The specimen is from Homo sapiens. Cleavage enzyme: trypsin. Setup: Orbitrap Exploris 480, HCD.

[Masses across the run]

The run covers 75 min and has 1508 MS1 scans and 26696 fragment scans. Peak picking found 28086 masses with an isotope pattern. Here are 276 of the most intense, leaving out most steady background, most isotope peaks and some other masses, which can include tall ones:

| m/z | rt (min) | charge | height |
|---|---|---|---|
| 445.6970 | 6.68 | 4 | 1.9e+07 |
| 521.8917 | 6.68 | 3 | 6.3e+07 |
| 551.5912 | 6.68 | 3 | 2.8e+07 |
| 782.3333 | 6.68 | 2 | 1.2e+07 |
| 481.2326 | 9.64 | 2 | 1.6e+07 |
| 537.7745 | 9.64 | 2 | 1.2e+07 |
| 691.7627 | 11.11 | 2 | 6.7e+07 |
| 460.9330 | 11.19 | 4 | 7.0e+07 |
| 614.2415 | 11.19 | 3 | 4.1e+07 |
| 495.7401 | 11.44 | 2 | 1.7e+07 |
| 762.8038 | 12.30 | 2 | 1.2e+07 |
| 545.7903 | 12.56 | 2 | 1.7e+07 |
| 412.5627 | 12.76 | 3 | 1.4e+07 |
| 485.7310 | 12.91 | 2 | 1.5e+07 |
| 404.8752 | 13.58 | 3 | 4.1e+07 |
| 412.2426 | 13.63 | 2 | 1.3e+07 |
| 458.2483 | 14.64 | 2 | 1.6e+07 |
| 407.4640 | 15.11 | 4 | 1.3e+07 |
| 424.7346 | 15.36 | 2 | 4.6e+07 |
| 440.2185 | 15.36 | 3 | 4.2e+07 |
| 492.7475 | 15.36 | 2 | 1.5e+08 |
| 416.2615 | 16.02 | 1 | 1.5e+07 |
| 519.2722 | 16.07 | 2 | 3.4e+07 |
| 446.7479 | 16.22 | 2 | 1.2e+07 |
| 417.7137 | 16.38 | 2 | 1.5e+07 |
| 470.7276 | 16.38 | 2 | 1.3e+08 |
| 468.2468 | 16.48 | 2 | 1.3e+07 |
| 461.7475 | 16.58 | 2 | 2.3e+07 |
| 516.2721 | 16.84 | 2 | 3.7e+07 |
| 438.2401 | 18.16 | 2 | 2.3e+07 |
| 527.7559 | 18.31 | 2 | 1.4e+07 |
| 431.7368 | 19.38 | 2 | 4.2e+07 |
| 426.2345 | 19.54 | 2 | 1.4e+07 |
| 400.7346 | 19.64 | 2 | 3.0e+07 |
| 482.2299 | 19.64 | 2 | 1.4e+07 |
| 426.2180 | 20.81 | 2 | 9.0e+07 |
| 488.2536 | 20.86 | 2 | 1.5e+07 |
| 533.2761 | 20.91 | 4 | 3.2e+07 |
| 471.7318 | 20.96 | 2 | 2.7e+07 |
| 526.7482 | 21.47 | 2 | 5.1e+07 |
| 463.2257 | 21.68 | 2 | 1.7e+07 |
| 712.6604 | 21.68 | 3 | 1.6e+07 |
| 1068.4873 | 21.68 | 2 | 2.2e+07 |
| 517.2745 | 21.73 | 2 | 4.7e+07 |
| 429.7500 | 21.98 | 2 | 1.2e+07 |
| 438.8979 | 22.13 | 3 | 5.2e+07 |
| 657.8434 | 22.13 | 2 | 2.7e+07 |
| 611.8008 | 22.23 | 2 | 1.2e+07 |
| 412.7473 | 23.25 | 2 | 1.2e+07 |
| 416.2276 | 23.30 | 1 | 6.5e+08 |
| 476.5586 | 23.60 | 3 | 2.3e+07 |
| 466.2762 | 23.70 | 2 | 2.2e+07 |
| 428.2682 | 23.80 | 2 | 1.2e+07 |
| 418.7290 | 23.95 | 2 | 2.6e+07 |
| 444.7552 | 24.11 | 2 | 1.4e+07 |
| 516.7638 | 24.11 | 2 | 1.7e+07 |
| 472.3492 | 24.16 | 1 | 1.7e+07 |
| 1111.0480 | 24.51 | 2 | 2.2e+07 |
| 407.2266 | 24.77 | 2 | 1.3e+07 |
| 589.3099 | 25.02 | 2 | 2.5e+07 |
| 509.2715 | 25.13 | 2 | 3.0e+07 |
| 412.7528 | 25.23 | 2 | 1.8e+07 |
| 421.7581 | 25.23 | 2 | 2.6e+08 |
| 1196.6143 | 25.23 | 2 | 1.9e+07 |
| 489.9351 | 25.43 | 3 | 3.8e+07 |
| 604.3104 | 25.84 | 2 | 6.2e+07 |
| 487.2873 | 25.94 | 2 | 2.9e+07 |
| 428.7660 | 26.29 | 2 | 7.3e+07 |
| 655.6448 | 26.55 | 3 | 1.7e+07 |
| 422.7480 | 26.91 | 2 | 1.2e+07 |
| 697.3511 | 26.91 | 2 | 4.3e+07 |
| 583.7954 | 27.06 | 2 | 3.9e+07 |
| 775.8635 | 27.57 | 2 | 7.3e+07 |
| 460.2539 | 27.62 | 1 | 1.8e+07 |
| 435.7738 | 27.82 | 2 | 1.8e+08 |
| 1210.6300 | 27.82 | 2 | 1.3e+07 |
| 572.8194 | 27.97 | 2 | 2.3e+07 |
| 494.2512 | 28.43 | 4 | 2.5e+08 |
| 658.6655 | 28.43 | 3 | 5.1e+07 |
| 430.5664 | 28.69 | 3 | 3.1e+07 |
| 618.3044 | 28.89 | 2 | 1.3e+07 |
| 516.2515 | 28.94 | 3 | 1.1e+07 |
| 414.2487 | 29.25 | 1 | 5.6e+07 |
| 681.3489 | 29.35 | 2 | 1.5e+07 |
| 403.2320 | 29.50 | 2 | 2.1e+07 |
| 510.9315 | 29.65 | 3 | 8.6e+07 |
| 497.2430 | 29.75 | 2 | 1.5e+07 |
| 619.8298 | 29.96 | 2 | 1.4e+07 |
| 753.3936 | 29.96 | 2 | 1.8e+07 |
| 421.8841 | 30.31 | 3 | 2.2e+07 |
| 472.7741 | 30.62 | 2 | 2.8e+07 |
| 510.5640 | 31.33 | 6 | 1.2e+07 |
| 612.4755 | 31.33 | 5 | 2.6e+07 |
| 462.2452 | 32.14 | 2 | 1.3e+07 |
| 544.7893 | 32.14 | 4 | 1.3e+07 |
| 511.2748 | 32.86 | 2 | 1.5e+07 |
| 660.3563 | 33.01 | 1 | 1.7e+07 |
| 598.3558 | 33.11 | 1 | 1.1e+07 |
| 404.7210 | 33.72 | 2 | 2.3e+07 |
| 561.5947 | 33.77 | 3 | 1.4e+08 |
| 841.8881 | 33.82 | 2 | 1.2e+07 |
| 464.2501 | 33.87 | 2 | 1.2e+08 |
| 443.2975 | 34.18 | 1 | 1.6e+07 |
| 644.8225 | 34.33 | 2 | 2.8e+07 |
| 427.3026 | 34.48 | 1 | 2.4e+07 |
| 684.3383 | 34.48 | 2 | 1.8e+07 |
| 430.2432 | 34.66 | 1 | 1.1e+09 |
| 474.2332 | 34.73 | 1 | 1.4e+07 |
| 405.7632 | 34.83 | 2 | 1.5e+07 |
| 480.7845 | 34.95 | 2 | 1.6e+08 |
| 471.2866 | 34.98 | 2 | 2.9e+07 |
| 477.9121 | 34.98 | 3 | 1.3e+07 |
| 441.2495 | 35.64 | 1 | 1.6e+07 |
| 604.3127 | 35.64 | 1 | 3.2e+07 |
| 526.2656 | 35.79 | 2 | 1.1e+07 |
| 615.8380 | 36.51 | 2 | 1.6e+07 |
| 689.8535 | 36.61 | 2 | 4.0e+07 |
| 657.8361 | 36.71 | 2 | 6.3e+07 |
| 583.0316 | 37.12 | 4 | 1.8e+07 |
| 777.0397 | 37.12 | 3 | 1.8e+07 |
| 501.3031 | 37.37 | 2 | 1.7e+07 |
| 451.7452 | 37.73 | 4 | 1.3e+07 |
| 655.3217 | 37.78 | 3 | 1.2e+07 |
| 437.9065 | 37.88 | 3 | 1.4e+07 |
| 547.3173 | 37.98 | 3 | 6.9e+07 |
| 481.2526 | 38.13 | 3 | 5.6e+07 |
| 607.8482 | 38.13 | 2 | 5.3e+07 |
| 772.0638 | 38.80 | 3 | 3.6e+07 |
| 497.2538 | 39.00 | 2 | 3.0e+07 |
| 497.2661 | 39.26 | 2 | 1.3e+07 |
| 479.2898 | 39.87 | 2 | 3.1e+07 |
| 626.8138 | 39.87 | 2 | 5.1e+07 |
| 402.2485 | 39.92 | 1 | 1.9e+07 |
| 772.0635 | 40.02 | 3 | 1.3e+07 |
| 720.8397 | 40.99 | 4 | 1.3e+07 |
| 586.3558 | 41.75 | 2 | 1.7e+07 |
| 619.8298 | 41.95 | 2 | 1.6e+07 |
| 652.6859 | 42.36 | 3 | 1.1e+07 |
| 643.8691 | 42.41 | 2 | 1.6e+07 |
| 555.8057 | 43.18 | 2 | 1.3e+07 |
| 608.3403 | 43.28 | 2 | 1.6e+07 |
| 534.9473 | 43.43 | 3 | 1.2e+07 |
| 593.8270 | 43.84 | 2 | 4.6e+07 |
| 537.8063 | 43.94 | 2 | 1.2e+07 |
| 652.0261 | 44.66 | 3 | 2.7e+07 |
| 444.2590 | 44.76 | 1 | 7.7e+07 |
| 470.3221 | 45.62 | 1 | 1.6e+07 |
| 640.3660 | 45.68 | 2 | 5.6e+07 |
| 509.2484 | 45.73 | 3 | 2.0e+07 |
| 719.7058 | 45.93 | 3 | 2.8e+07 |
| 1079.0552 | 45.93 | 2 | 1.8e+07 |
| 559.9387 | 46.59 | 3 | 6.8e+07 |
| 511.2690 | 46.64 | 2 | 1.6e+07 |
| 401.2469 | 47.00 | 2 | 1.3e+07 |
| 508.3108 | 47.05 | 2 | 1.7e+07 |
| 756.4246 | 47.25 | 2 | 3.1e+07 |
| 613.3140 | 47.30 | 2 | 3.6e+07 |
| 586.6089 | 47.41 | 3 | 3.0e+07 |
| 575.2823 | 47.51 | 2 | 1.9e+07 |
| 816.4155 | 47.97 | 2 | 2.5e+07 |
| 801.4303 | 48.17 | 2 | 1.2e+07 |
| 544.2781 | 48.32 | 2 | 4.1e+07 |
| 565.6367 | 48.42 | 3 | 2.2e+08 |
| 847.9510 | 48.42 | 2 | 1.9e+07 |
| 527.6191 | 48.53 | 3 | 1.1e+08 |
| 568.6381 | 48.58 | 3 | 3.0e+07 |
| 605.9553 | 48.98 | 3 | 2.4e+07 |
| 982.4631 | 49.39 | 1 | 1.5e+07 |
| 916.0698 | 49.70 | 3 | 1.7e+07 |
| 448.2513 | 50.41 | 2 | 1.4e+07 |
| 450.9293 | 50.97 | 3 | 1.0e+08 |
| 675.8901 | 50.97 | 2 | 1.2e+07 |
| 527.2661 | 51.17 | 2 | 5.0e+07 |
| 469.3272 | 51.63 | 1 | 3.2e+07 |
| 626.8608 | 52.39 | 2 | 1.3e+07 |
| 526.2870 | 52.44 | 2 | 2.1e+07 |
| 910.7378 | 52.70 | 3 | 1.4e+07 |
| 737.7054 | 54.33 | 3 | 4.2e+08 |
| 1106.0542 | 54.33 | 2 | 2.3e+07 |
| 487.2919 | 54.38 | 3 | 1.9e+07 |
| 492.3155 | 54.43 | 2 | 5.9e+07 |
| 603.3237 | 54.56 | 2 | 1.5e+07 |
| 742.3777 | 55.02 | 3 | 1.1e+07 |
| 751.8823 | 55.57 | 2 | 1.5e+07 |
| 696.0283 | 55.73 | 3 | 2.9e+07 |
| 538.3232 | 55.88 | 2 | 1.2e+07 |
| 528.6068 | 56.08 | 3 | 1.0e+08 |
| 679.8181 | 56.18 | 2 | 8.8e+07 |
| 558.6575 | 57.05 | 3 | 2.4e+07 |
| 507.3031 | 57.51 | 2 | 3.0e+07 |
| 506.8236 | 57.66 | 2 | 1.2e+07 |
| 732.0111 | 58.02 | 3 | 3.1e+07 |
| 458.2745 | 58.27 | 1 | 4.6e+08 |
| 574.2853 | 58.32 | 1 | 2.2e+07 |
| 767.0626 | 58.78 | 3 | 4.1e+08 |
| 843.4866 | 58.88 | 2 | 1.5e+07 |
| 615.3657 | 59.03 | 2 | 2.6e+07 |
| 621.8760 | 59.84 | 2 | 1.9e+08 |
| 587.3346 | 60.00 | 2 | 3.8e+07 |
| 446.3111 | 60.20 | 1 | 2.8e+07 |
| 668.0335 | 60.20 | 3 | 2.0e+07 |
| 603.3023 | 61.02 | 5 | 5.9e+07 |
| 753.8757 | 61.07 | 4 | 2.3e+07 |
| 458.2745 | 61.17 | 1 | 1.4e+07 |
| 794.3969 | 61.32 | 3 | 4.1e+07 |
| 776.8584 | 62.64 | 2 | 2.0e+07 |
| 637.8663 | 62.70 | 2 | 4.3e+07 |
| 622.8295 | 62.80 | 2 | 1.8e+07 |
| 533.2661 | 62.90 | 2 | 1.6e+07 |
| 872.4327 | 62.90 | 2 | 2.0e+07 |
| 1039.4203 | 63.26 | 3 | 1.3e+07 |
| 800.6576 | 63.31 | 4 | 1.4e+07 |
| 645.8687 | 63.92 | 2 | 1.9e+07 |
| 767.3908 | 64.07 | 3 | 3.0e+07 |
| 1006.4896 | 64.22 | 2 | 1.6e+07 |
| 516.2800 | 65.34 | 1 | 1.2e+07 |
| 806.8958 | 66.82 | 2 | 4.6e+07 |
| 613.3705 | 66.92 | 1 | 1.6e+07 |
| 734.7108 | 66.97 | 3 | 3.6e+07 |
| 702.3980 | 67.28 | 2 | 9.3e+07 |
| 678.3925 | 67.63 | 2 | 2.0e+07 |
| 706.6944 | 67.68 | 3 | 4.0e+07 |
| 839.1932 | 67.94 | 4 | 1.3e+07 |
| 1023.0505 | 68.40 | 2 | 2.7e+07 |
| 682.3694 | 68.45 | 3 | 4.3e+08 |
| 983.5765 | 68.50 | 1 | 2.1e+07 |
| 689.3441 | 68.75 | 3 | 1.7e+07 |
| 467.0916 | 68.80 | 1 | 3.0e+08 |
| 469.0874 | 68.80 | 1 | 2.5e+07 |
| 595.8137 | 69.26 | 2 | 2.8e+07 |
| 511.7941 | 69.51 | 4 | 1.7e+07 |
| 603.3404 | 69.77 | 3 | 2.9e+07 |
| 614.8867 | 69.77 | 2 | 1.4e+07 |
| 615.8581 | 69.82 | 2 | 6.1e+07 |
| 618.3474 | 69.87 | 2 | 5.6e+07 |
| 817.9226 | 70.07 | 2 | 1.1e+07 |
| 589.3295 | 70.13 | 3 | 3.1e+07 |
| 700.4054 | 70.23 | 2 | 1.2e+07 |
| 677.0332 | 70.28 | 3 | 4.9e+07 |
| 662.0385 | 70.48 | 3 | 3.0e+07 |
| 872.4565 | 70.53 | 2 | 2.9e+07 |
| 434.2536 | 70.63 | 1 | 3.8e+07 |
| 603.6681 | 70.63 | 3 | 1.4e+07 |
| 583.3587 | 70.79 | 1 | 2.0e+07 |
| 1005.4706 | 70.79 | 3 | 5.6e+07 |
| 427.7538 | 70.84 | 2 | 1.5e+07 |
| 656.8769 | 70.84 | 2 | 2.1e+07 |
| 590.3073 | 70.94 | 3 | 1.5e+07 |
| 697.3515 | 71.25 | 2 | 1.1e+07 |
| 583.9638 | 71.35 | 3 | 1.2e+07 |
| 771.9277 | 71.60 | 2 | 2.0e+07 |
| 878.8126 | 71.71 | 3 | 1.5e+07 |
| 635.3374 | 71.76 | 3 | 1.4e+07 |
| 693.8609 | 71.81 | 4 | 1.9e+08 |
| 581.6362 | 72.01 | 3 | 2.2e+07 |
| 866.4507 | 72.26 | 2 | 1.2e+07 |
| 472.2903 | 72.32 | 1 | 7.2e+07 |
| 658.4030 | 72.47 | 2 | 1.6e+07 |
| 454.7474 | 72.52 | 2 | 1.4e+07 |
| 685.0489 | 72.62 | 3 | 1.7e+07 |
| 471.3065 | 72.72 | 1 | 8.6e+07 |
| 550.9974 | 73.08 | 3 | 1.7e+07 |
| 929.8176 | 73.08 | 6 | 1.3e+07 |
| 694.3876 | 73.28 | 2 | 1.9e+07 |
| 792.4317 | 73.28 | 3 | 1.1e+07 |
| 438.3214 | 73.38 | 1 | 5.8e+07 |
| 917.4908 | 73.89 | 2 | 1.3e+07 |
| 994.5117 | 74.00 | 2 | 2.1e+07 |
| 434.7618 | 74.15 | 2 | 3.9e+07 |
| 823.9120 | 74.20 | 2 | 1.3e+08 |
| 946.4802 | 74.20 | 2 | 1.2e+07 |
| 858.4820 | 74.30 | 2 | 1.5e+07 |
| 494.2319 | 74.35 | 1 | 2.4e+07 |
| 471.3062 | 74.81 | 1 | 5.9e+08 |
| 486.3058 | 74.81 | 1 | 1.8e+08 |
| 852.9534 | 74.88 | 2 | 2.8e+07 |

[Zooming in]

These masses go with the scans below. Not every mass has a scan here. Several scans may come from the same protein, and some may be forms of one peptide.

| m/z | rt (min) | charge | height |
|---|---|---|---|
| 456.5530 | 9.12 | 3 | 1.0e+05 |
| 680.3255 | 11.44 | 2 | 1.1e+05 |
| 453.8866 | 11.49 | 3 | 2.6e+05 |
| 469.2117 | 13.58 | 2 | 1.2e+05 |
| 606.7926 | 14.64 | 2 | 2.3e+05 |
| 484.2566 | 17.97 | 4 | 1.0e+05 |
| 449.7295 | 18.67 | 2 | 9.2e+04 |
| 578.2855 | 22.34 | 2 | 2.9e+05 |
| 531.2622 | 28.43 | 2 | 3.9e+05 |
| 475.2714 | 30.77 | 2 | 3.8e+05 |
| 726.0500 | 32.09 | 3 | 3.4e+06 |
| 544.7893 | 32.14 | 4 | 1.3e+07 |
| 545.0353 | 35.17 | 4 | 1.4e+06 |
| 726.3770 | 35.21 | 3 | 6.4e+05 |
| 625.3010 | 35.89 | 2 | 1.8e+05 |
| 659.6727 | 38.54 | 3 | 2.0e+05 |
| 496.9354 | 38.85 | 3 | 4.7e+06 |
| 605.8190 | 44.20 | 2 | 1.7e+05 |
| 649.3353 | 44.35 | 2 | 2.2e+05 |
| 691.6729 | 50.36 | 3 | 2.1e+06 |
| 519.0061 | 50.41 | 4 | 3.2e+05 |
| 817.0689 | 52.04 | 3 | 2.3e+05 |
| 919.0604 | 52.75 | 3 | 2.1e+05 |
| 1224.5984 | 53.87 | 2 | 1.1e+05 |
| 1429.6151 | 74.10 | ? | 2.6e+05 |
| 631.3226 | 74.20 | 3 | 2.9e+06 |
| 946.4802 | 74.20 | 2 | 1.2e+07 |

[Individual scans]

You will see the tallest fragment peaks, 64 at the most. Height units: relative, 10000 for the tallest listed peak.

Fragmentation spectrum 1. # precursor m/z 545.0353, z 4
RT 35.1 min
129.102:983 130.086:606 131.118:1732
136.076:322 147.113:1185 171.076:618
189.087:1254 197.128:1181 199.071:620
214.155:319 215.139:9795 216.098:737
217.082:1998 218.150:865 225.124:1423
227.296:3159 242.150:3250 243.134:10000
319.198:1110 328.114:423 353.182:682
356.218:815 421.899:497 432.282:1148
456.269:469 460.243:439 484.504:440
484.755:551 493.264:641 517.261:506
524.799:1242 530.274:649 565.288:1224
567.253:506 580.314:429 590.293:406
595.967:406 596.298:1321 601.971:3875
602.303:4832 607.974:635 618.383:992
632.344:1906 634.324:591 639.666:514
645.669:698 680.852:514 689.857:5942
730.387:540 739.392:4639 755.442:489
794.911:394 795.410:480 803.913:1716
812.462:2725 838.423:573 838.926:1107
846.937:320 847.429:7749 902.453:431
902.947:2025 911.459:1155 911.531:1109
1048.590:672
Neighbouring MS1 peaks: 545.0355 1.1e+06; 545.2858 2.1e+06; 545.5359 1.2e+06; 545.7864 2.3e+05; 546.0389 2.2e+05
Best match: LEIQSQ(+0.98)VDSQHVGHSVLTAK
Match confidence: fairly high, 95%
Peaks accounted for: y1-H2O 129.102, y1-NH3 130.086, y1 147.113, int SQ(+0.98)-CO 189.087, int SQ(+0.98)-H2O 199.071, int IQ-CO 214.155, a2 215.139, int QS 216.098, int SQ(+0.98) 217.082, y2 218.150, b2-H2O 225.124, int IQ 242.150, b2 243.134, y3 319.198, b3 356.218, y12+++ 421.899, y4 432.282, y9++ 456.269, y13+++ 460.243, y18++++ 484.504, y18++++ M+1 484.755, y14+++ 493.264, y10++ 524.799, y16+++ 565.288, y11-NH3++ 580.314, y17+++ 607.974, y6 618.383, y12++ 632.344, y18+++ 645.669, y13-H2O++ 680.852, y13++ 689.857, y14-H2O++ 730.387, y14++ 739.392, y7 755.442, y15-H2O++ 794.911, y15-H2O++ M+1 795.410, y15++ 803.913, y8 812.462, y16-H2O++ 838.423, y16-H2O++ M+1 838.926, y16++ 847.429, y17-H2O++ 902.453, y17-NH3++ 902.947, y17++ 911.459, y9 911.531, y10 1048.590

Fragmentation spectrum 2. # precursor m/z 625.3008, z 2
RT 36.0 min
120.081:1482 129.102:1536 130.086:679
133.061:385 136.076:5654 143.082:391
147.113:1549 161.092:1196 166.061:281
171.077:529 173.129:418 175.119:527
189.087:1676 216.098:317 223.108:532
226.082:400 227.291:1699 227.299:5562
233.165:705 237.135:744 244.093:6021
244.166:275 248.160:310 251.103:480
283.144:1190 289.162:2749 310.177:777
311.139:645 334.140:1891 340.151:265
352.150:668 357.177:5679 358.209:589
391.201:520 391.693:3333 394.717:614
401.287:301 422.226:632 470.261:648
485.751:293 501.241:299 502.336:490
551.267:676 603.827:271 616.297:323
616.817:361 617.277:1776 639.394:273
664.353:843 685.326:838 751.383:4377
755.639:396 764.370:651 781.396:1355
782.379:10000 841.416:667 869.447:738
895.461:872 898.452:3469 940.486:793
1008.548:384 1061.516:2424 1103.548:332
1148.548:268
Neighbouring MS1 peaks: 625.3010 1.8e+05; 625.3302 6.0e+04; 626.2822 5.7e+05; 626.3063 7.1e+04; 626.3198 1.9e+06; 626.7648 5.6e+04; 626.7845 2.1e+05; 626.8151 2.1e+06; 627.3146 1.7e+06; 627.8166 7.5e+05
Best match: TSYFSIESSTK
Match confidence: high, 99%
Peaks accounted for: imm F 120.081, y1-H2O 129.102, y1-NH3 130.086, imm Y 136.076, y1 147.113, a2 161.092, b2-H2O 171.077, b2 189.087, y2 248.160, b3-H2O 334.140, b3 352.150, y4 422.226, y5 551.267, p-H2O++ 616.297, y6 664.353, y7 751.383, y8 898.452, y9 1061.516, y10 1148.548

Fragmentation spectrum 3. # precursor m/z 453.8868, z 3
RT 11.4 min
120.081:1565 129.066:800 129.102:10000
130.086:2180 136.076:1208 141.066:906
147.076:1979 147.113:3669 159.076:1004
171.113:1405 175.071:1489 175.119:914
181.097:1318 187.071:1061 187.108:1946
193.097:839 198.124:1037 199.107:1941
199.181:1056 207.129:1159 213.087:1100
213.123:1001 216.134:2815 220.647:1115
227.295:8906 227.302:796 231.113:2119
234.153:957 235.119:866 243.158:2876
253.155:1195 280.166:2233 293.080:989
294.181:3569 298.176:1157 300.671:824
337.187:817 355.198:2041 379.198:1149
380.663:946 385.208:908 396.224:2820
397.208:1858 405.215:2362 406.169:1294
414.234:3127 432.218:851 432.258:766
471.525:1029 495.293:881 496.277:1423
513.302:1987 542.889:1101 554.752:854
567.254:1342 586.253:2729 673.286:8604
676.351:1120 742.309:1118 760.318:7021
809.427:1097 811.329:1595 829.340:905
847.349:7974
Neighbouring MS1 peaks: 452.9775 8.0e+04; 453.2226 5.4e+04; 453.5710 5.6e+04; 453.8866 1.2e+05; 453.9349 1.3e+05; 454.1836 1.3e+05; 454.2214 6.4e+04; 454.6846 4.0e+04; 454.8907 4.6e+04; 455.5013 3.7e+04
Best match: SKPTVSSSM(+31.99)EFK
Match confidence: fairly high, 90%
Peaks accounted for: imm F 120.081, y1-H2O 129.102, y1-NH3 130.086, int SS-CO 147.076, y1 147.113, int SS 175.071, int VS 187.108, b2-H2O 198.124, b2-NH3 199.107, b2 216.134, int PTV-H2O 280.166, int M(+31.99)E 293.080, y2 294.181, int PTV 298.176, b6++ 300.671, y6++ 380.663, int PTVS 385.208, b4-H2O 396.224, b4-NH3 397.208, y3-H2O 405.215, b4 414.234, b5-H2O 495.293, b5-NH3 496.277, b5 513.302, y4 586.253, y5 673.286, y6-H2O 742.309, y6 760.318, y7-H2O 829.340, y7 847.349

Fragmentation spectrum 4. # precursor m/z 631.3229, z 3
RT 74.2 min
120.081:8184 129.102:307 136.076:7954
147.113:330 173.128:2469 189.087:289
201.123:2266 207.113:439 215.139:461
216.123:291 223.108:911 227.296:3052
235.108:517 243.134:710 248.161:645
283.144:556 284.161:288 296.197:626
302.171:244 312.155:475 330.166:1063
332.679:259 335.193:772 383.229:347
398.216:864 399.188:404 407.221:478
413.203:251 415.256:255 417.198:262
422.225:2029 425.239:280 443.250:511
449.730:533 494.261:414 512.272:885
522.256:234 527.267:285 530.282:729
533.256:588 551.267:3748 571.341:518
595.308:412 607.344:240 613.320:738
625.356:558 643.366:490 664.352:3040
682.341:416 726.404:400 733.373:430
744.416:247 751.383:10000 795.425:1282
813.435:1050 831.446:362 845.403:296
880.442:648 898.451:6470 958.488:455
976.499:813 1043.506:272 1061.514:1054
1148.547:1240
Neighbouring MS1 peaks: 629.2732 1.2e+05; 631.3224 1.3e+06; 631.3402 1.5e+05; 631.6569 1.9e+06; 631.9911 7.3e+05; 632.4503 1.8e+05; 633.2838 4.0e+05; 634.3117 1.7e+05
Relative to scan 2, the neutral mass is about 642.36 Da heavier. Recurring here: scan 2's y2, y4, y5, y6, y7, y8, y9 and y10. Moved by the same mass: scan 2's b2 to 831.446 (b8 here).
Best match: LSLESLTSYFSIESSTK
Match confidence: high, 99%
Peaks accounted for: imm F 120.081, y1-H2O 129.102, imm Y 136.076, y1 147.113, a2 173.128, int TS 189.087, b2 201.123, int FS-CO 207.113, int LT 215.139, int FS 235.108, int LE 243.134, y2 248.161, int SLT-H2O 284.161, b3-H2O 296.197, int SLT 302.171, int SLE-H2O 312.155, int SLE 330.166, y6++ 332.679, y3 335.193, a4 415.256, int SLES 417.198, y4 422.225, b4-H2O 425.239, b4 443.250, y8++ 449.730, b5-H2O 512.272, y9-H2O++ 522.256, b5 530.282, y5-H2O 533.256, y5 551.267, b6-H2O 625.356, b6 643.366, y6 664.352, b7-H2O 726.404, y7-H2O 733.373, b7 744.416, y7 751.383, b8-H2O 813.435, b8 831.446, y8-H2O 880.442, y8 898.451, b9-H2O 976.499, y9-H2O 1043.506, y9 1061.514, y10 1148.547

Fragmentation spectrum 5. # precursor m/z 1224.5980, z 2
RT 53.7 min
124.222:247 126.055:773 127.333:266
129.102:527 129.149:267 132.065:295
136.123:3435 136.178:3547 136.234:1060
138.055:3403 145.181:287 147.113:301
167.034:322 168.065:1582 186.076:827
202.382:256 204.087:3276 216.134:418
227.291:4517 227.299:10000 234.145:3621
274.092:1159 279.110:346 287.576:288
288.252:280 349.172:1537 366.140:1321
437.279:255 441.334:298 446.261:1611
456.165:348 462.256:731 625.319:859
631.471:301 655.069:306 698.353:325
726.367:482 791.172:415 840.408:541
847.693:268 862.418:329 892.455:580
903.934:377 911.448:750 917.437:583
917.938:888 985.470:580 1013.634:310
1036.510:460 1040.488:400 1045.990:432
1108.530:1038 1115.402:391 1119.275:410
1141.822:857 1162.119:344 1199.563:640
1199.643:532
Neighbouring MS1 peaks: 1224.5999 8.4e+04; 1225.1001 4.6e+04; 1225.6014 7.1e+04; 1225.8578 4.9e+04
Best match: GSVLSREYSGTIASEANTYLN(+0.98)SK
Match confidence: high, 98%
Peaks accounted for: y1-H2O 129.102, y1 147.113, a3 216.134, y2 234.145, y3 349.172, y4 462.256, y5 625.319, y6 726.367, y7 840.408, b8 892.455, b18-NH3++ 903.934, y8 911.448, b10 1036.510, y9 1040.488

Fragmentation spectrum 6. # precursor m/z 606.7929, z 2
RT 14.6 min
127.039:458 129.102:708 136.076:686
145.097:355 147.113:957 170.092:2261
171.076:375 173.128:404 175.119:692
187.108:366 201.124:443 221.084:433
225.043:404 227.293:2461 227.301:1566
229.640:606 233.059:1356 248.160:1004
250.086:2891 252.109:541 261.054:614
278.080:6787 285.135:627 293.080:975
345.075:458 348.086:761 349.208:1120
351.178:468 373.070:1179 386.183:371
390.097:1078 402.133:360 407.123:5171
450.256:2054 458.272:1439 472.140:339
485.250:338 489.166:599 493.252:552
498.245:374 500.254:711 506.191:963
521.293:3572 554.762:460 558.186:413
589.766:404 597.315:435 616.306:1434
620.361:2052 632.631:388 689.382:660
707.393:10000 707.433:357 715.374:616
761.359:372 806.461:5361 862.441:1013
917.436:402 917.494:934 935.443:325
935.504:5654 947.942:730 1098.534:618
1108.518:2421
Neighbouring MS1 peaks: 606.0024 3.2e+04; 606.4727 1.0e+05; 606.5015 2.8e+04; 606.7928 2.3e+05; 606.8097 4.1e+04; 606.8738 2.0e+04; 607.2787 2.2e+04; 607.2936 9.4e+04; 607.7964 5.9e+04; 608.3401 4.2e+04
Best match: NM(+31.99)EVSVATTTK
Match confidence: fairly high, 90%
Peaks accounted for: y1-H2O 129.102, y1 147.113, int VS 187.108, y2 248.160, a2 250.086, b2-NH3 261.054, b2 278.080, int M(+31.99)E 293.080, y3 349.208, b3-NH3 390.097, b3 407.123, y4 450.256, b4-NH3 489.166, b4 506.191, y5 521.293, y6 620.361, y7-H2O 689.382, y7 707.393, y8 806.461, y9-H2O 917.494, y9 935.504, y10 1098.534

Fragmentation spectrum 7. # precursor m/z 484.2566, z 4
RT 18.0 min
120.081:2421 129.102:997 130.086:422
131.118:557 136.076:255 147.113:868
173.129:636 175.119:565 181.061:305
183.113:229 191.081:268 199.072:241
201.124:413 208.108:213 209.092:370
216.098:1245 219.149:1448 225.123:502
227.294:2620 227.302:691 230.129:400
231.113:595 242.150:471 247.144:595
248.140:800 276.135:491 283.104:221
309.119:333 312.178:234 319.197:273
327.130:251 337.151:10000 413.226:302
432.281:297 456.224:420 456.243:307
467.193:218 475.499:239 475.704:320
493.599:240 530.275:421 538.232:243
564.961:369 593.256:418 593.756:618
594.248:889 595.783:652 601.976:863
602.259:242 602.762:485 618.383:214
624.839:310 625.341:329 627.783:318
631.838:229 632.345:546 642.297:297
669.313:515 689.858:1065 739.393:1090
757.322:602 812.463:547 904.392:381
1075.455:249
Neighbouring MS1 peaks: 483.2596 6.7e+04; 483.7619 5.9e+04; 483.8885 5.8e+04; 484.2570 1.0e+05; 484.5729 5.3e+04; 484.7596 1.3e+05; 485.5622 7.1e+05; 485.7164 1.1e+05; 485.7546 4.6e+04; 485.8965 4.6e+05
Against scan 1, this peptide measures about 243.11 Da lighter. The peaks in common include scan 1's y1, y3, y4, y6, y8, y12++, y13++ and y14++.
Best match: IQSQVDSQHVGHSVLTAK
Match confidence: high, 99%
Peaks accounted for: y1-H2O 129.102, y1-NH3 130.086, y1 147.113, y2-NH3 201.124, b2-NH3 225.123, b2 242.150, y3 319.197, y4 432.281, y16+++ 564.961, y6 618.383, y12++ 632.345, y13++ 689.858, y14++ 739.393, y8 812.463

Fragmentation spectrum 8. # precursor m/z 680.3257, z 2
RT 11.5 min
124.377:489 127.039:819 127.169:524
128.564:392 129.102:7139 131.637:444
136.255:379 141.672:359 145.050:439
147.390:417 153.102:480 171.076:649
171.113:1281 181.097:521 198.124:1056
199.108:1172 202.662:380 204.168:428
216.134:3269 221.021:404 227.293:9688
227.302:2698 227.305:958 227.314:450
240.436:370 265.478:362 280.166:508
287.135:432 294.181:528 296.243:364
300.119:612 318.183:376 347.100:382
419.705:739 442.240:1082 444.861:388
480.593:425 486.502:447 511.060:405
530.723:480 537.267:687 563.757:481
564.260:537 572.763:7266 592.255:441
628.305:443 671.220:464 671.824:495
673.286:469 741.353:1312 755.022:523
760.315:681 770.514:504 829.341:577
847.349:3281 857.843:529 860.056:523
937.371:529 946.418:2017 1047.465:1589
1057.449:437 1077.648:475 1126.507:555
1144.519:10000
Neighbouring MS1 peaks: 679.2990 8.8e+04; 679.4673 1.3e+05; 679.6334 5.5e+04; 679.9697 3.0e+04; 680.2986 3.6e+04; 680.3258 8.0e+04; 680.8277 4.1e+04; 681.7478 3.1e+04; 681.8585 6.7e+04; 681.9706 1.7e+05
Same neutral mass as scan 3, in a different charge state and at about the same time. Shared peaks include scan 3's b2, y2, y5, y6 and y7.
Best match: SKPTVSSSM(+31.99)EFK
Match confidence: fairly high, 90%
Peaks accounted for: y1-H2O 129.102, b2-H2O 198.124, b2-NH3 199.108, b2 216.134, y2 294.181, y10-H2O++ 563.757, y10-H2O++ M+1 564.260, y10++ 572.763, y5 673.286, y6 760.315, y7-H2O 829.341, y7 847.349, y8 946.418, y9 1047.465, y10-H2O 1126.507, y10 1144.519

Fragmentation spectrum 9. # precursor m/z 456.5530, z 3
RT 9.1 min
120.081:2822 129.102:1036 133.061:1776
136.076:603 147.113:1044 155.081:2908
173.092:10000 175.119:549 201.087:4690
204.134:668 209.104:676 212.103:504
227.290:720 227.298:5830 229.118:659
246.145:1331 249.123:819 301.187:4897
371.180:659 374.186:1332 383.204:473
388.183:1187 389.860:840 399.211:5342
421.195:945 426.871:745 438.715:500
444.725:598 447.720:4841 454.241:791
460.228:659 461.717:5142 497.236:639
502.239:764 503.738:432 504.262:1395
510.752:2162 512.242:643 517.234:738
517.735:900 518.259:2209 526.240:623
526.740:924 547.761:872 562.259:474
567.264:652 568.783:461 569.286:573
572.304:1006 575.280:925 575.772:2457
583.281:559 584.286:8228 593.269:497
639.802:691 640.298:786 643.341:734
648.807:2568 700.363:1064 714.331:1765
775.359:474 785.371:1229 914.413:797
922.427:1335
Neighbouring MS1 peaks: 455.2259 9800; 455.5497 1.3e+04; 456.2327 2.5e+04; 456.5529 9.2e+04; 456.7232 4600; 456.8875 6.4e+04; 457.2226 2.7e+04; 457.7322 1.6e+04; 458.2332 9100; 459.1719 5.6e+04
Best match: AEFTGRHDAHLN
Match confidence: high, 99%
Peaks accounted for: imm F 120.081, y1 133.061, a2 173.092, b2 201.087, int AH 209.104, y2-NH3 229.118, y2 246.145, int FT 249.123, y3 383.204, y10+++ 389.860, y4 454.241, y8++ 460.228, y9-NH3++ 502.239, y9++ 510.752, y10-H2O++ 575.280, y10-NH3++ 575.772, y10++ 584.286, y11-H2O++ 639.802, y11-NH3++ 640.298, y11++ 648.807, b8 914.413

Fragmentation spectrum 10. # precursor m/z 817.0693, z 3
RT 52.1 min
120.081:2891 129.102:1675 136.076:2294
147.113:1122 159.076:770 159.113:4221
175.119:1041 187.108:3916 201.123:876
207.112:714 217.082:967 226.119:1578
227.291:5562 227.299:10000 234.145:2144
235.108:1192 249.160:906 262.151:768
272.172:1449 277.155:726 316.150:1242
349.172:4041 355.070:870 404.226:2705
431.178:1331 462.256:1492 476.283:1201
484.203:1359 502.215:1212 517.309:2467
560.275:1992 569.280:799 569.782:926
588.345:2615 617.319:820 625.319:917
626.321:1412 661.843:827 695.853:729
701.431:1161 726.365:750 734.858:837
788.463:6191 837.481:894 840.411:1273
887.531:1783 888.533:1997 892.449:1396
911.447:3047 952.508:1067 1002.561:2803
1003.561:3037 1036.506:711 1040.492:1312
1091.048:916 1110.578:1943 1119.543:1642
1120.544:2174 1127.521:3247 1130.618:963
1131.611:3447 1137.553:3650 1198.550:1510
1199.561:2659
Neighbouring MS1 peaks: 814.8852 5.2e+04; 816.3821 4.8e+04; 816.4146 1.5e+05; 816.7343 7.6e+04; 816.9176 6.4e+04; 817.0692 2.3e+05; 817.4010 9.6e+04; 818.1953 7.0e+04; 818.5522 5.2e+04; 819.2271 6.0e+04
Best match: GSVLSREYSGTIASEANTYLN(+0.98)SK picked at isotope +1
Match confidence: medium, 80%
Peaks accounted for: y1-H2O 129.102, imm Y 136.076, y1 147.113, b3-H2O 226.119, y2 234.145, int LN(+0.98)S 316.150, y3 349.172, y4 462.256, b11-H2O++ 560.275, b11++ 569.280, b11++ M+1 569.782, y5 625.319, y5 M+1 626.321, b14-H2O++ 695.853, y6 726.365, y7 840.411, b8 892.449, y8 911.447, b10 1036.506, y9 1040.492, b11-H2O 1119.543, b11-H2O M+1 1120.544, y10 1127.521, b11 1137.553, y11 1198.550, y11 M+1 1199.561

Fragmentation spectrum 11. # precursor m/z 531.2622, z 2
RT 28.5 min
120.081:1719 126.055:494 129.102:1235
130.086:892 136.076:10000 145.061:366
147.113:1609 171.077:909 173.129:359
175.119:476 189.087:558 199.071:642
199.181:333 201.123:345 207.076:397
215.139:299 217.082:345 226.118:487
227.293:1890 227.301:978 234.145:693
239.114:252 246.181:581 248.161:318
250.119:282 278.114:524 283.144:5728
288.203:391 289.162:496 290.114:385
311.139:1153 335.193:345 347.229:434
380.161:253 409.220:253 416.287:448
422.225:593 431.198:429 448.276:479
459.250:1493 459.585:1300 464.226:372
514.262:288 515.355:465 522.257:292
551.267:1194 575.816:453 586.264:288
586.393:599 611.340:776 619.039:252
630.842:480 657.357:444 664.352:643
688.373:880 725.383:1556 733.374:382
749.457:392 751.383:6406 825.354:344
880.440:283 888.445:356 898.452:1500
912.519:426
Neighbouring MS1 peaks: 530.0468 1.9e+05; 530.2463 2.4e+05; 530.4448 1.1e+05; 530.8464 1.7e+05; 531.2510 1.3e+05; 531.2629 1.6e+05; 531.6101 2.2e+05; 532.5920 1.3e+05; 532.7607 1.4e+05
Relative to scan 2, this peptide measures about 188.08 Da lighter. The peaks in common include that scan's y1, y2, y4, y5, y6, y7 and y8.
Best match: YFSIESSTK
Match confidence: high, 99%
Peaks accounted for: imm F 120.081, y1-H2O 129.102, y1-NH3 130.086, imm Y 136.076, y1 147.113, int ST-H2O 171.077, int SI-CO 173.129, int ST 189.087, int ES-H2O 199.071, int SI 201.123, int ES 217.082, y2 248.161, a2 283.144, b2 311.139, y3 335.193, b3-H2O 380.161, y4 422.225, p-H2O++ 522.257, y5 551.267, y6 664.352, y7-H2O 733.374, y7 751.383, y8-H2O 880.440, y8 898.452

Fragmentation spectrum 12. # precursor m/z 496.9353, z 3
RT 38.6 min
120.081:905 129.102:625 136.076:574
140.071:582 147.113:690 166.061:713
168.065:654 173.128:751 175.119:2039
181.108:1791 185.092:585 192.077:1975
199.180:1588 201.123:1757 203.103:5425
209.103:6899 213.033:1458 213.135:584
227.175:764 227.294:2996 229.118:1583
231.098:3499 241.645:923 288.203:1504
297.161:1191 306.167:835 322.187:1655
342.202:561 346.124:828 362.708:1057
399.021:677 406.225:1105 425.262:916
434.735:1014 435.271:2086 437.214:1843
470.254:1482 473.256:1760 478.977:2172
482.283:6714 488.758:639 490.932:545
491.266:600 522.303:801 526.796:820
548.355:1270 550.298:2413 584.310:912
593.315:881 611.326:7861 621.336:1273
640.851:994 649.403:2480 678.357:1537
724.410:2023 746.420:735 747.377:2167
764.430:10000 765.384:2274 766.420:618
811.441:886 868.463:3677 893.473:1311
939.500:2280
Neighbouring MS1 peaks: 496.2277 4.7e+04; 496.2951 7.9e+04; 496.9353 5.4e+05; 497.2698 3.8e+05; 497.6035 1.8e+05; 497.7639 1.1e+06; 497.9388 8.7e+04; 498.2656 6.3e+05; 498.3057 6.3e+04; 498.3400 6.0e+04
Best match: AHLDIAGSLEGHLR
Match confidence: high, 99%
Peaks accounted for: int SL-CO 173.128, y1 175.119, a2 181.108, int SL 201.123, b2 209.103, y3++ 213.135, int LD 229.118, y4++ 241.645, y2 288.203, y5-H2O++ 297.161, y5++ 306.167, b3 322.187, int LDI 342.202, y6++ 362.708, y7++ 406.225, y3 425.262, y8++ 434.735, b4 437.214, y9++ 470.254, y13+++ 473.256, y4 482.283, p-H2O+++ 490.932, p-H2O+++ M+1 491.266, a5 522.303, y10++ 526.796, b5 550.298, y11++ 584.310, y5-H2O 593.315, y5 611.326, b6 621.336, y12++ 640.851, b7 678.357, y6 724.410, b8-H2O 747.377, b8 765.384, y7 811.441, y8 868.463, y9 939.500
Likely co-fragmented peptide: TEDTIFLR (2+), giving b2 231.098, b3 346.124, y3 435.271, y4 548.355, y5 649.403, y6 764.430, y7 893.473

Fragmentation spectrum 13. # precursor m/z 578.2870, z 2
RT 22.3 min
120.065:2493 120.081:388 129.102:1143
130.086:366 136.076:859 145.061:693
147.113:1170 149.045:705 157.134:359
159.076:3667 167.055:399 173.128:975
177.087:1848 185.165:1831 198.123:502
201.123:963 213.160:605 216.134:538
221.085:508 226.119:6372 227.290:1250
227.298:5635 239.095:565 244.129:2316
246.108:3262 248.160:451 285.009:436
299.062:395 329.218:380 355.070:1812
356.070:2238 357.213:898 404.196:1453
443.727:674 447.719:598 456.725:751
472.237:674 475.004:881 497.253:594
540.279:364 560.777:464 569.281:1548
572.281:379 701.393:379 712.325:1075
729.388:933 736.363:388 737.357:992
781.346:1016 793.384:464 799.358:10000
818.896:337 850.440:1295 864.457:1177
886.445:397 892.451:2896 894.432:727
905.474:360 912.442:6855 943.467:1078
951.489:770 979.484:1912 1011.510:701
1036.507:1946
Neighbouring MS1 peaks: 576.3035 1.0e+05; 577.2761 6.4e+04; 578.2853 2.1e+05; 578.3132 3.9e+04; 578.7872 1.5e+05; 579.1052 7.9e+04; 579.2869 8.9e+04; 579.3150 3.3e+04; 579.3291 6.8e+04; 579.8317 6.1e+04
Best match: GSVLSREYSGT
Match confidence: high, 99%
Peaks accounted for: y1 120.065, imm Y 136.076, b2 145.061, y2-H2O 159.076, int LS-CO 173.128, y2 177.087, int VL-CO 185.165, int LS 201.123, int VL 213.160, a3 216.134, b3-H2O 226.119, b3 244.129, y3-H2O 246.108, a4 329.218, b4 357.213, y8-H2O++ 447.719, y8++ 456.725, y9-H2O++ 497.253, p-H2O++ 569.281, a7 701.393, y6 712.325, b7 729.388, y7-H2O 781.346, y7 799.358, a8 864.457, b8 892.451, y8-H2O 894.432, y8 912.442, a9 951.489, b9 979.484, y9 1011.510, b10 1036.507

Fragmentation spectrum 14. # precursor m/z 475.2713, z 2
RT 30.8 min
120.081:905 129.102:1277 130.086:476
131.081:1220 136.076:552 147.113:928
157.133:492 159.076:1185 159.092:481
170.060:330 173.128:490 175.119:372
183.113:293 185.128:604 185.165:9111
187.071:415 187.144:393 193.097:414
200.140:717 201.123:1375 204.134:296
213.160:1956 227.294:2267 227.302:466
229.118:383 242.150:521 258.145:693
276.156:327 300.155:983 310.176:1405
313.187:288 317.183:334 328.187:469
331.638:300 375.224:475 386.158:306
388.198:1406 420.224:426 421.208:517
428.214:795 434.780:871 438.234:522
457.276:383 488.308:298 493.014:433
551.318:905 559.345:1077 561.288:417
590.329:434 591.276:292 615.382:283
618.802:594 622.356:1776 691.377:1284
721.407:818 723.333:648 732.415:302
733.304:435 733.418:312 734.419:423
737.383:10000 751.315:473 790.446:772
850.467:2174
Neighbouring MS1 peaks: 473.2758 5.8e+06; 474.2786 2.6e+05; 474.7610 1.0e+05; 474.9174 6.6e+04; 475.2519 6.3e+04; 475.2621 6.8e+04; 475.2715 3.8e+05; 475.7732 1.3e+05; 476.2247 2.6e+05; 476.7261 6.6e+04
Best match: VIDALQYK
Match confidence: high, 99%
Peaks accounted for: y1-H2O 129.102, y1-NH3 130.086, imm Y 136.076, y1 147.113, int AL-CO 157.133, int DA-CO 159.076, int AL 185.128, a2 185.165, int DA 187.071, int ID-CO 201.123, b2 213.160, int ID 229.118, int LQ 242.150, int IDA 300.155, y2 310.176, int ALQ 313.187, b3 328.187, y3-H2O 420.224, y3-NH3 421.208, int DALQ 428.214, y3 438.234, y4 551.318, y5 622.356, y6 737.383, y7 850.467

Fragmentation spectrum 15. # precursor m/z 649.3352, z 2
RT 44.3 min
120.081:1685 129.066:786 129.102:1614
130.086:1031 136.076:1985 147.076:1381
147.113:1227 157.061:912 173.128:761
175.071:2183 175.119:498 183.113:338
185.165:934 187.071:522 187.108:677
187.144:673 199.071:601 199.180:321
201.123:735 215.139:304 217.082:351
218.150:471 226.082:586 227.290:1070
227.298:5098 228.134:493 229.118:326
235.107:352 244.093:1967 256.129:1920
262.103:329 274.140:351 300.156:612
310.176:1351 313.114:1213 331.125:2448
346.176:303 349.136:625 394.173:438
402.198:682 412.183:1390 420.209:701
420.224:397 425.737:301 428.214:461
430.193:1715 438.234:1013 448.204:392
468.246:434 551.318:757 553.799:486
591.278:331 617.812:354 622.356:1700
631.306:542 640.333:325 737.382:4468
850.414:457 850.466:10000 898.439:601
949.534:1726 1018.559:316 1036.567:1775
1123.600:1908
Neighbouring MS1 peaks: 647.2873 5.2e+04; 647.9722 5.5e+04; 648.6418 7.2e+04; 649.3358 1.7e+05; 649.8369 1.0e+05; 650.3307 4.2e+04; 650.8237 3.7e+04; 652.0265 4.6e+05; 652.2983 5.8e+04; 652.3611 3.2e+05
Relative to scan 14, the neutral mass is about 348.13 Da heavier. Recurring here: that scan's y1, y2, y3, y4, y5, y6 and y7.
Best match: SSSSVIDALQYK
Match confidence: high, 99%
Peaks accounted for: y1-H2O 129.102, y1-NH3 130.086, imm Y 136.076, a2 147.076, y1 147.113, b2-H2O 157.061, b2 175.071, int DA 187.071, int SV 187.108, int ID-CO 201.123, int ID 229.118, b3-H2O 244.093, int SSV-H2O 256.129, b3 262.103, int SSV 274.140, int IDA 300.156, y2 310.176, b4-H2O 331.125, b4 349.136, a5 420.209, y3-H2O 420.224, y7++ 425.737, int DALQ 428.214, b5-H2O 430.193, y3 438.234, b5 448.204, y4 551.318, y5 622.356, p-H2O++ 640.333, y6 737.382, y7 850.466, y8 949.534, y9-H2O 1018.559, y9 1036.567, y10 1123.600

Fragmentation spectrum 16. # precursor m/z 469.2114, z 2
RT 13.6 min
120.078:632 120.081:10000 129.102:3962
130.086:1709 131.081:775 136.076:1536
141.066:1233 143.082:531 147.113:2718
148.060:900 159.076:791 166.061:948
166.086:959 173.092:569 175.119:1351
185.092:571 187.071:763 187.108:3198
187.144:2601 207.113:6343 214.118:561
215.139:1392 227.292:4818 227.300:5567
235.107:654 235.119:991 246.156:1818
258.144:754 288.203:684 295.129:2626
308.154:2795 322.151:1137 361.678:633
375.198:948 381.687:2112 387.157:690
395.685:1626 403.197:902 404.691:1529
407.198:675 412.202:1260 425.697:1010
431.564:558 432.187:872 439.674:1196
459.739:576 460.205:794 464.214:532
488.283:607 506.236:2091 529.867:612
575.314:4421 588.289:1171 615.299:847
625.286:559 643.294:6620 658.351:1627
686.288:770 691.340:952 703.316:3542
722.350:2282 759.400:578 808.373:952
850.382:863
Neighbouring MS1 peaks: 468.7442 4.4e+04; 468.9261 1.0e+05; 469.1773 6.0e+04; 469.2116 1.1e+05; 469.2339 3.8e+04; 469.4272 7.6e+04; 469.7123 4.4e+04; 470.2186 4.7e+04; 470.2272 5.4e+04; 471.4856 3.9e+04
Best match: SFDRHFE
Match confidence: high, 99%
Peaks accounted for: imm F 120.081, y1 148.060, a2 207.113, b2 235.107, y2 295.129, b5++ 322.151, b6++ 395.685, y6++ 425.697, y3 432.187, p-H2O++ 460.205, b4 506.236, y4 588.289, a5 615.299, b5-H2O 625.286, b5 643.294, y5-NH3 686.288, y5 703.316, y6 850.382

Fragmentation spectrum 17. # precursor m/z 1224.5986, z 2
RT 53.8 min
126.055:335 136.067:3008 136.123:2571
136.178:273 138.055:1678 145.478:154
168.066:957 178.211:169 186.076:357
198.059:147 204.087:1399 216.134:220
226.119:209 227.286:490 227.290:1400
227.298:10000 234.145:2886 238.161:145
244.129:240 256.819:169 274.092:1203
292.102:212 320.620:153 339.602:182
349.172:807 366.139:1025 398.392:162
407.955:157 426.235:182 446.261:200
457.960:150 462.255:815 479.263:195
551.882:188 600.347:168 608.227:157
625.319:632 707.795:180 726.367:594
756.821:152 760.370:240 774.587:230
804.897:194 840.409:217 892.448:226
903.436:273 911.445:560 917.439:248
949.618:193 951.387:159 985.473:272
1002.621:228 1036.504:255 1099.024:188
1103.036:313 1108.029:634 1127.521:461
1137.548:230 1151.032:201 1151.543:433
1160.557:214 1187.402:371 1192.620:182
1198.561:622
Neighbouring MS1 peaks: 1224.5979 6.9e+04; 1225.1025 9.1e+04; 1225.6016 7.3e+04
Same precursor as scan 5 and at about the same time. Shared peaks include scan 5's b10, y2, y3, y4, y5, y6, y7 and y8.
Best match: GSVLSREYSGTIASEANTYLN(+0.98)SK
Match confidence: high, 99%
Peaks accounted for: a3 216.134, b3-H2O 226.119, y2 234.145, b3 244.129, y3 349.172, b5-H2O 426.235, y4 462.255, b6 600.347, y5 625.319, y6 726.367, b15-H2O++ 760.370, b16++ 804.897, y7 840.409, b8 892.448, b18-H2O++ 903.436, y8 911.445, b10 1036.504, b21-H2O++ 1099.024, y20++ 1103.036, b21++ 1108.029, y10 1127.521, b11 1137.548, b22++ 1151.543, y11 1198.561

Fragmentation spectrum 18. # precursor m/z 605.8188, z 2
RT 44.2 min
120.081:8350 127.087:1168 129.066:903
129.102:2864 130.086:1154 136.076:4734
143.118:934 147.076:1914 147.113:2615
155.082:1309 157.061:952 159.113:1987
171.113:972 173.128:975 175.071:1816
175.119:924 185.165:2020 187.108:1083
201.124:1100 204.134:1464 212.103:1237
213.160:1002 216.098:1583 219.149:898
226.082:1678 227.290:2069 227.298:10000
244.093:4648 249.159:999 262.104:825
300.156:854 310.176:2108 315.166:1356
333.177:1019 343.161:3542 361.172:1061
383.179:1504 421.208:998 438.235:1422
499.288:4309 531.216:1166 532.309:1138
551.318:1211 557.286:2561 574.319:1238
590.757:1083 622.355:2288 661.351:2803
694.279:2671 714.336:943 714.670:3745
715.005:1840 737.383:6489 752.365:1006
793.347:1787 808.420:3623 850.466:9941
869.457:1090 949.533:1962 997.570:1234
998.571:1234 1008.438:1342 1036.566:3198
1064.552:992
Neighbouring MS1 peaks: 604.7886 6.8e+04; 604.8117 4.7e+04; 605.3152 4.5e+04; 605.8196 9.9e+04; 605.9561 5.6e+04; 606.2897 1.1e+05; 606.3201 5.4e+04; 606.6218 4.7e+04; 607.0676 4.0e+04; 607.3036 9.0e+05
Against scan 15, the neutral mass is about 87.03 Da lighter. Recurring here: scan 15's y2, y3, y4, y5, y6, y7, y8 and y9. Shifted by that mass: scan 15's b5 to 361.172 (b4 here).
Best match: SSSVIDALQYK
Match confidence: high, 99%
Peaks accounted for: y1-H2O 129.102, y1-NH3 130.086, imm Y 136.076, a2 147.076, y1 147.113, b2-H2O 157.061, b2 175.071, b3-H2O 244.093, b3 262.104, int IDA 300.156, y2 310.176, a4 333.177, b4-H2O 343.161, b4 361.172, y3-NH3 421.208, y3 438.235, y4 551.318, y5 622.355, y6 737.383, y7 850.466, y8 949.533, y9 1036.566

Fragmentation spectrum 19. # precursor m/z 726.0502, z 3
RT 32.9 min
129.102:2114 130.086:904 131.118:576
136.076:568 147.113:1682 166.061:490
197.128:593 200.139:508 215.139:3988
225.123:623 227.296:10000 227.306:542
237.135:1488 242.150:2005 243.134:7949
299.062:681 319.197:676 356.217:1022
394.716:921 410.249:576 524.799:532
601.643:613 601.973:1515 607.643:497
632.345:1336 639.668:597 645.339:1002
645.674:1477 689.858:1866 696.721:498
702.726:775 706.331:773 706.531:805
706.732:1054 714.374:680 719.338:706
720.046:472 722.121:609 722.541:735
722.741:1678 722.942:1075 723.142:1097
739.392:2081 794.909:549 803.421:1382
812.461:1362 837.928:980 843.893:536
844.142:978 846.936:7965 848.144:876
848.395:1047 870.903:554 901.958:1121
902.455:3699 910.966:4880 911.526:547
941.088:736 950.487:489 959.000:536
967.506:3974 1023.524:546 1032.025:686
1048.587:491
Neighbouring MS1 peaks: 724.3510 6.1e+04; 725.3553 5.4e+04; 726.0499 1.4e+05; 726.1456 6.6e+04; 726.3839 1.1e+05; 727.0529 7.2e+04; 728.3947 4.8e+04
Compared with scan 1, the neutral mass is about 0.98 Da lighter. Recurring here: that scan's y3, y8, y9, y10, y10++, y12++, y13++ and y14++. Shifted by that mass, divided by the ion's charge: that scan's y15++ to 803.421, y16++ to 846.936, y17++ to 910.966, y17+++ to 607.643, y18+++ to 645.339.
Best match: LEIQSQVDSQHVGHSVLTAK
Match confidence: high, 99%
Peaks accounted for: y1-H2O 129.102, y1-NH3 130.086, y1 147.113, y2-H2O 200.139, a2 215.139, b2-H2O 225.123, int HV 237.135, int IQ 242.150, b2 243.134, y3 319.197, b3 356.217, y10++ 524.799, y17+++ 607.643, y12++ 632.345, y18+++ 645.339, y18+++ M+1 645.674, y13++ 689.858, p-H2O+++ 720.046, y14++ 739.392, y15-NH3++ 794.909, y15++ 803.421, y8 812.461, y16-H2O++ 837.928, y16++ 846.936, y17-H2O++ 901.958, y17-NH3++ 902.455, y17++ 910.966, y9 911.526, y18-NH3++ 959.000, y18++ 967.506, y19-NH3++ 1023.524, y19++ 1032.025, y10 1048.587

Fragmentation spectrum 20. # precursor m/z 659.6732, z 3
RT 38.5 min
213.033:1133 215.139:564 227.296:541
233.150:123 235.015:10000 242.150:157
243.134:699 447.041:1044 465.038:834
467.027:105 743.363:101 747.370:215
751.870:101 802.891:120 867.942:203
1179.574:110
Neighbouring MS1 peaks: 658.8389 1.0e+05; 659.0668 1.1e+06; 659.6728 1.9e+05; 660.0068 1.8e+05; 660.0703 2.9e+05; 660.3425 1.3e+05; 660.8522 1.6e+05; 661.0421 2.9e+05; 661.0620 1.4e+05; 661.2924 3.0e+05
Relative to scan 19, the neutral mass is about 199.13 Da lighter. Shared peaks include that scan's b2. Moved by the same mass, divided by the ion's charge: that scan's y16++ to 747.370 (y14++ here), y18++ to 867.942 (y16++ here).
Best match: LEIQSQVDSQHVGHSVLT
Match confidence: low, 60%
Peaks accounted for: a2 215.139, y2 233.150, b2 243.134, y14++ 747.370, y15-NH3++ 802.891, y16++ 867.942, y11 1179.574

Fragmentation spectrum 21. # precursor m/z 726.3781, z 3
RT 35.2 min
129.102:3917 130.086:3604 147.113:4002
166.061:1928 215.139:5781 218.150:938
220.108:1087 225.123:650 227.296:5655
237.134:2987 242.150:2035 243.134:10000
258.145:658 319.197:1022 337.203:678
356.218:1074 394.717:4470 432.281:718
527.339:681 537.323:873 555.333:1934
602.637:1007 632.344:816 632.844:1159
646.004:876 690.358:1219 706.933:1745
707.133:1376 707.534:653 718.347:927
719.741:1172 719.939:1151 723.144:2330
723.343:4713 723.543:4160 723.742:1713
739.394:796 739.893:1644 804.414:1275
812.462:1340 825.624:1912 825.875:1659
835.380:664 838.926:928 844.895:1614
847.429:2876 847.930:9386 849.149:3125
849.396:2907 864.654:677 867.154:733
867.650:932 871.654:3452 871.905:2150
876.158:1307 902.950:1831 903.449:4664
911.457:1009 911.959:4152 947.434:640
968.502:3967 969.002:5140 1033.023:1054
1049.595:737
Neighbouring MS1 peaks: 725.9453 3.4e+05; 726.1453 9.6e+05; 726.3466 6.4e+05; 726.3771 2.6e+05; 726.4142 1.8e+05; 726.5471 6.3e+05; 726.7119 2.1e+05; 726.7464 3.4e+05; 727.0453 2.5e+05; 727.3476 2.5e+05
Same neutral mass as scan 1, in a different charge state and at about the same time. A modification may sit on another residue here, which would move the fragments between the two sites. Recurring here: scan 1's b3, y1, y2, y3, y4, y8, y16++ and y17++.
Best match: LEIQSQVDSQ(+0.98)HVGHSVLTAK
Match confidence: low, 50%
Close rivals: LEIQSQ(+0.98)VDSQHVGHSVLTAK - low, 40%
Peaks accounted for under the best match: y1-H2O 129.102, y1-NH3 130.086, y1 147.113, a2 215.139, y2 218.150, b2-H2O 225.123, b2 243.134, y3 319.197, b3 356.218, y4 432.281, y8 812.462, y16++ 847.429, y17-NH3++ 902.950, y17++ 911.457

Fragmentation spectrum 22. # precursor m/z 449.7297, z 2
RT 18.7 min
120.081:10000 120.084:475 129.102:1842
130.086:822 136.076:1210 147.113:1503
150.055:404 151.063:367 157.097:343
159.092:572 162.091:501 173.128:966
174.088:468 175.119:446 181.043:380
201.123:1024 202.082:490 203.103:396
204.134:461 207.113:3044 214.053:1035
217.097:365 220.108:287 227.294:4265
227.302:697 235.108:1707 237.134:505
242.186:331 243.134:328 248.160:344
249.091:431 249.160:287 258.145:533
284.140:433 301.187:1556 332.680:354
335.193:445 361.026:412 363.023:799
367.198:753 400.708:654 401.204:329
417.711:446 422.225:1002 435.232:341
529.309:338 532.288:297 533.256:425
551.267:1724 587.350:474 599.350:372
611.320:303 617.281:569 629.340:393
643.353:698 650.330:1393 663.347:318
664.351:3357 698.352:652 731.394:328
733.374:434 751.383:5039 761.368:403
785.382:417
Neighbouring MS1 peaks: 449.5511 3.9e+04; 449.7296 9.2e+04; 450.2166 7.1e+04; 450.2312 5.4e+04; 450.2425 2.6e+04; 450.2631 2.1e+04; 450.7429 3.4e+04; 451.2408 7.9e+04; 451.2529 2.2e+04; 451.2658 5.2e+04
Compared with scan 11, this peptide measures about 163.07 Da lighter. The peaks in common include scan 11's y1, y2, y3, y4, y5, y6 and y7.
Best match: FSIESSTK
Match confidence: high, 99%
Peaks accounted for: imm F 120.081, y1-H2O 129.102, y1-NH3 130.086, y1 147.113, int SI-CO 173.128, int SI 201.123, y4-NH3++ 203.103, a2 207.113, b2-H2O 217.097, b2 235.108, int IE 243.134, y2 248.160, y6++ 332.680, y3 335.193, y4 422.225, y5-H2O 533.256, y5 551.267, y6 664.351, y7-H2O 733.374, y7 751.383

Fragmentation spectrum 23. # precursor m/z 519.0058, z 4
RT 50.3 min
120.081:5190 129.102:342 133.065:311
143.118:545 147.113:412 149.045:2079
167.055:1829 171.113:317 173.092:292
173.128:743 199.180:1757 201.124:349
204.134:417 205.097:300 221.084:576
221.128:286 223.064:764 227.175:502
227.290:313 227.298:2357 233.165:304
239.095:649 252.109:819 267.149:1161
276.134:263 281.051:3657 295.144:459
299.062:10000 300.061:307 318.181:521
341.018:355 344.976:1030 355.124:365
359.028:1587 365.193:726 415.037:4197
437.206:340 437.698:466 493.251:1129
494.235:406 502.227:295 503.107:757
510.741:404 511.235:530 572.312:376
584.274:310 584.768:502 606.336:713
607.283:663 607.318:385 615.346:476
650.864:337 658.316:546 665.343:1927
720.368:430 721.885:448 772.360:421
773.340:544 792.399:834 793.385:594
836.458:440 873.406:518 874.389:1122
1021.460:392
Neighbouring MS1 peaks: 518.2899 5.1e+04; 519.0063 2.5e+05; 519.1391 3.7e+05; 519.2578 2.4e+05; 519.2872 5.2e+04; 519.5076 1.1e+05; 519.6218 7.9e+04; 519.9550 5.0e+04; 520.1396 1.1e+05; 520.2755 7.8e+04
Best match: NHLQLEGLFFTN(+0.98)GEHTSK
Match confidence: fairly high, 90%
Peaks accounted for: imm F 120.081, y1-H2O 129.102, y1 147.113, b2 252.109, int GLF 318.181, b3 365.193, y8++ 437.698, b4 493.251, y9-H2O++ 502.227, y9++ 511.235, y10++ 584.768, b5 606.336, y6 658.316, y7 773.340, b7 792.399, y8 874.389, y9 1021.460

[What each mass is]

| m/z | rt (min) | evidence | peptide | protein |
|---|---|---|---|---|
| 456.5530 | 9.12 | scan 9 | AEFTGRHDAHLN | APOB |
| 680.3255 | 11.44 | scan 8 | SKPTVSSSM(+31.99)EFK | APOB |
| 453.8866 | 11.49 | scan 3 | SKPTVSSSM(+31.99)EFK | APOB |
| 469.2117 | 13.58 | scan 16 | SFDRHFE | APOB |
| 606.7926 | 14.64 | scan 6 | NM(+31.99)EVSVATTTK | APOB |
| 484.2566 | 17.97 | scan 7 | IQSQVDSQHVGHSVLTAK | APOB |
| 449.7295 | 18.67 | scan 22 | FSIESSTK | APOB |
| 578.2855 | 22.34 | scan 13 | GSVLSREYSGT | APOB |
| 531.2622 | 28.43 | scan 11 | YFSIESSTK | APOB |
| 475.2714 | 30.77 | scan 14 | VIDALQYK | APOB |
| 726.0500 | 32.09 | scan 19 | LEIQSQVDSQHVGHSVLTAK | APOB |
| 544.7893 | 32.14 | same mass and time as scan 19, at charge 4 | LEIQSQVDSQHVGHSVLTAK | APOB |
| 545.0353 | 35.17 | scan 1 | LEIQSQ(+0.98)VDSQHVGHSVLTAK | APOB |
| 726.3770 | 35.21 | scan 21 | LEIQSQVDSQ(+0.98)HVGHSVLTAK (site uncertain) | APOB |
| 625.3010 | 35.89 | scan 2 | TSYFSIESSTK | APOB |
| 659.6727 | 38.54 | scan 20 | LEIQSQVDSQHVGHSVLT (uncertain) | APOB, if the peptide is right |
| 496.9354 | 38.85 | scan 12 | AHLDIAGSLEGHLR | APOB |
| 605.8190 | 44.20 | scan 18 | SSSVIDALQYK | APOB |
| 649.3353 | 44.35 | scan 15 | SSSSVIDALQYK | APOB |
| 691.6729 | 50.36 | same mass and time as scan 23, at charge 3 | NHLQLEGLFFTN(+0.98)GEHTSK | APOB |
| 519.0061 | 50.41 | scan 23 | NHLQLEGLFFTN(+0.98)GEHTSK | APOB |
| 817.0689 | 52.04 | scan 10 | GSVLSREYSGTIASEANTYLN(+0.98)SK picked at isotope +1 (uncertain) | APOB, if the peptide is right |
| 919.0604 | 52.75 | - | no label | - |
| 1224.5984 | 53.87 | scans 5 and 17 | GSVLSREYSGTIASEANTYLN(+0.98)SK | APOB |
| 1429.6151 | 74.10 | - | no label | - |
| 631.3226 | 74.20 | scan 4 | LSLESLTSYFSIESSTK | APOB |
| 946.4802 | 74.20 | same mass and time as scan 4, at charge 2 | LSLESLTSYFSIESSTK | APOB |

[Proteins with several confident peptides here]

- Scans 1, 2, 3, 4, 5, 6, 7, 8, 9, 11, 12, 13, 14, 15, 16, 17, 18, 19, 21, 22 and 23: 17 peptides of Apolipoprotein B-100 (APOB, P04114). These scans cover residues 2986-3005, 3015-3026, 3203-3209, 3369-3380, 3420-3430, 3450-3461, 3481-3497, 3502-3524, 3569-3586 and 3657-3670 of its 4563 residues. Scans 10 and 20 may belong here too.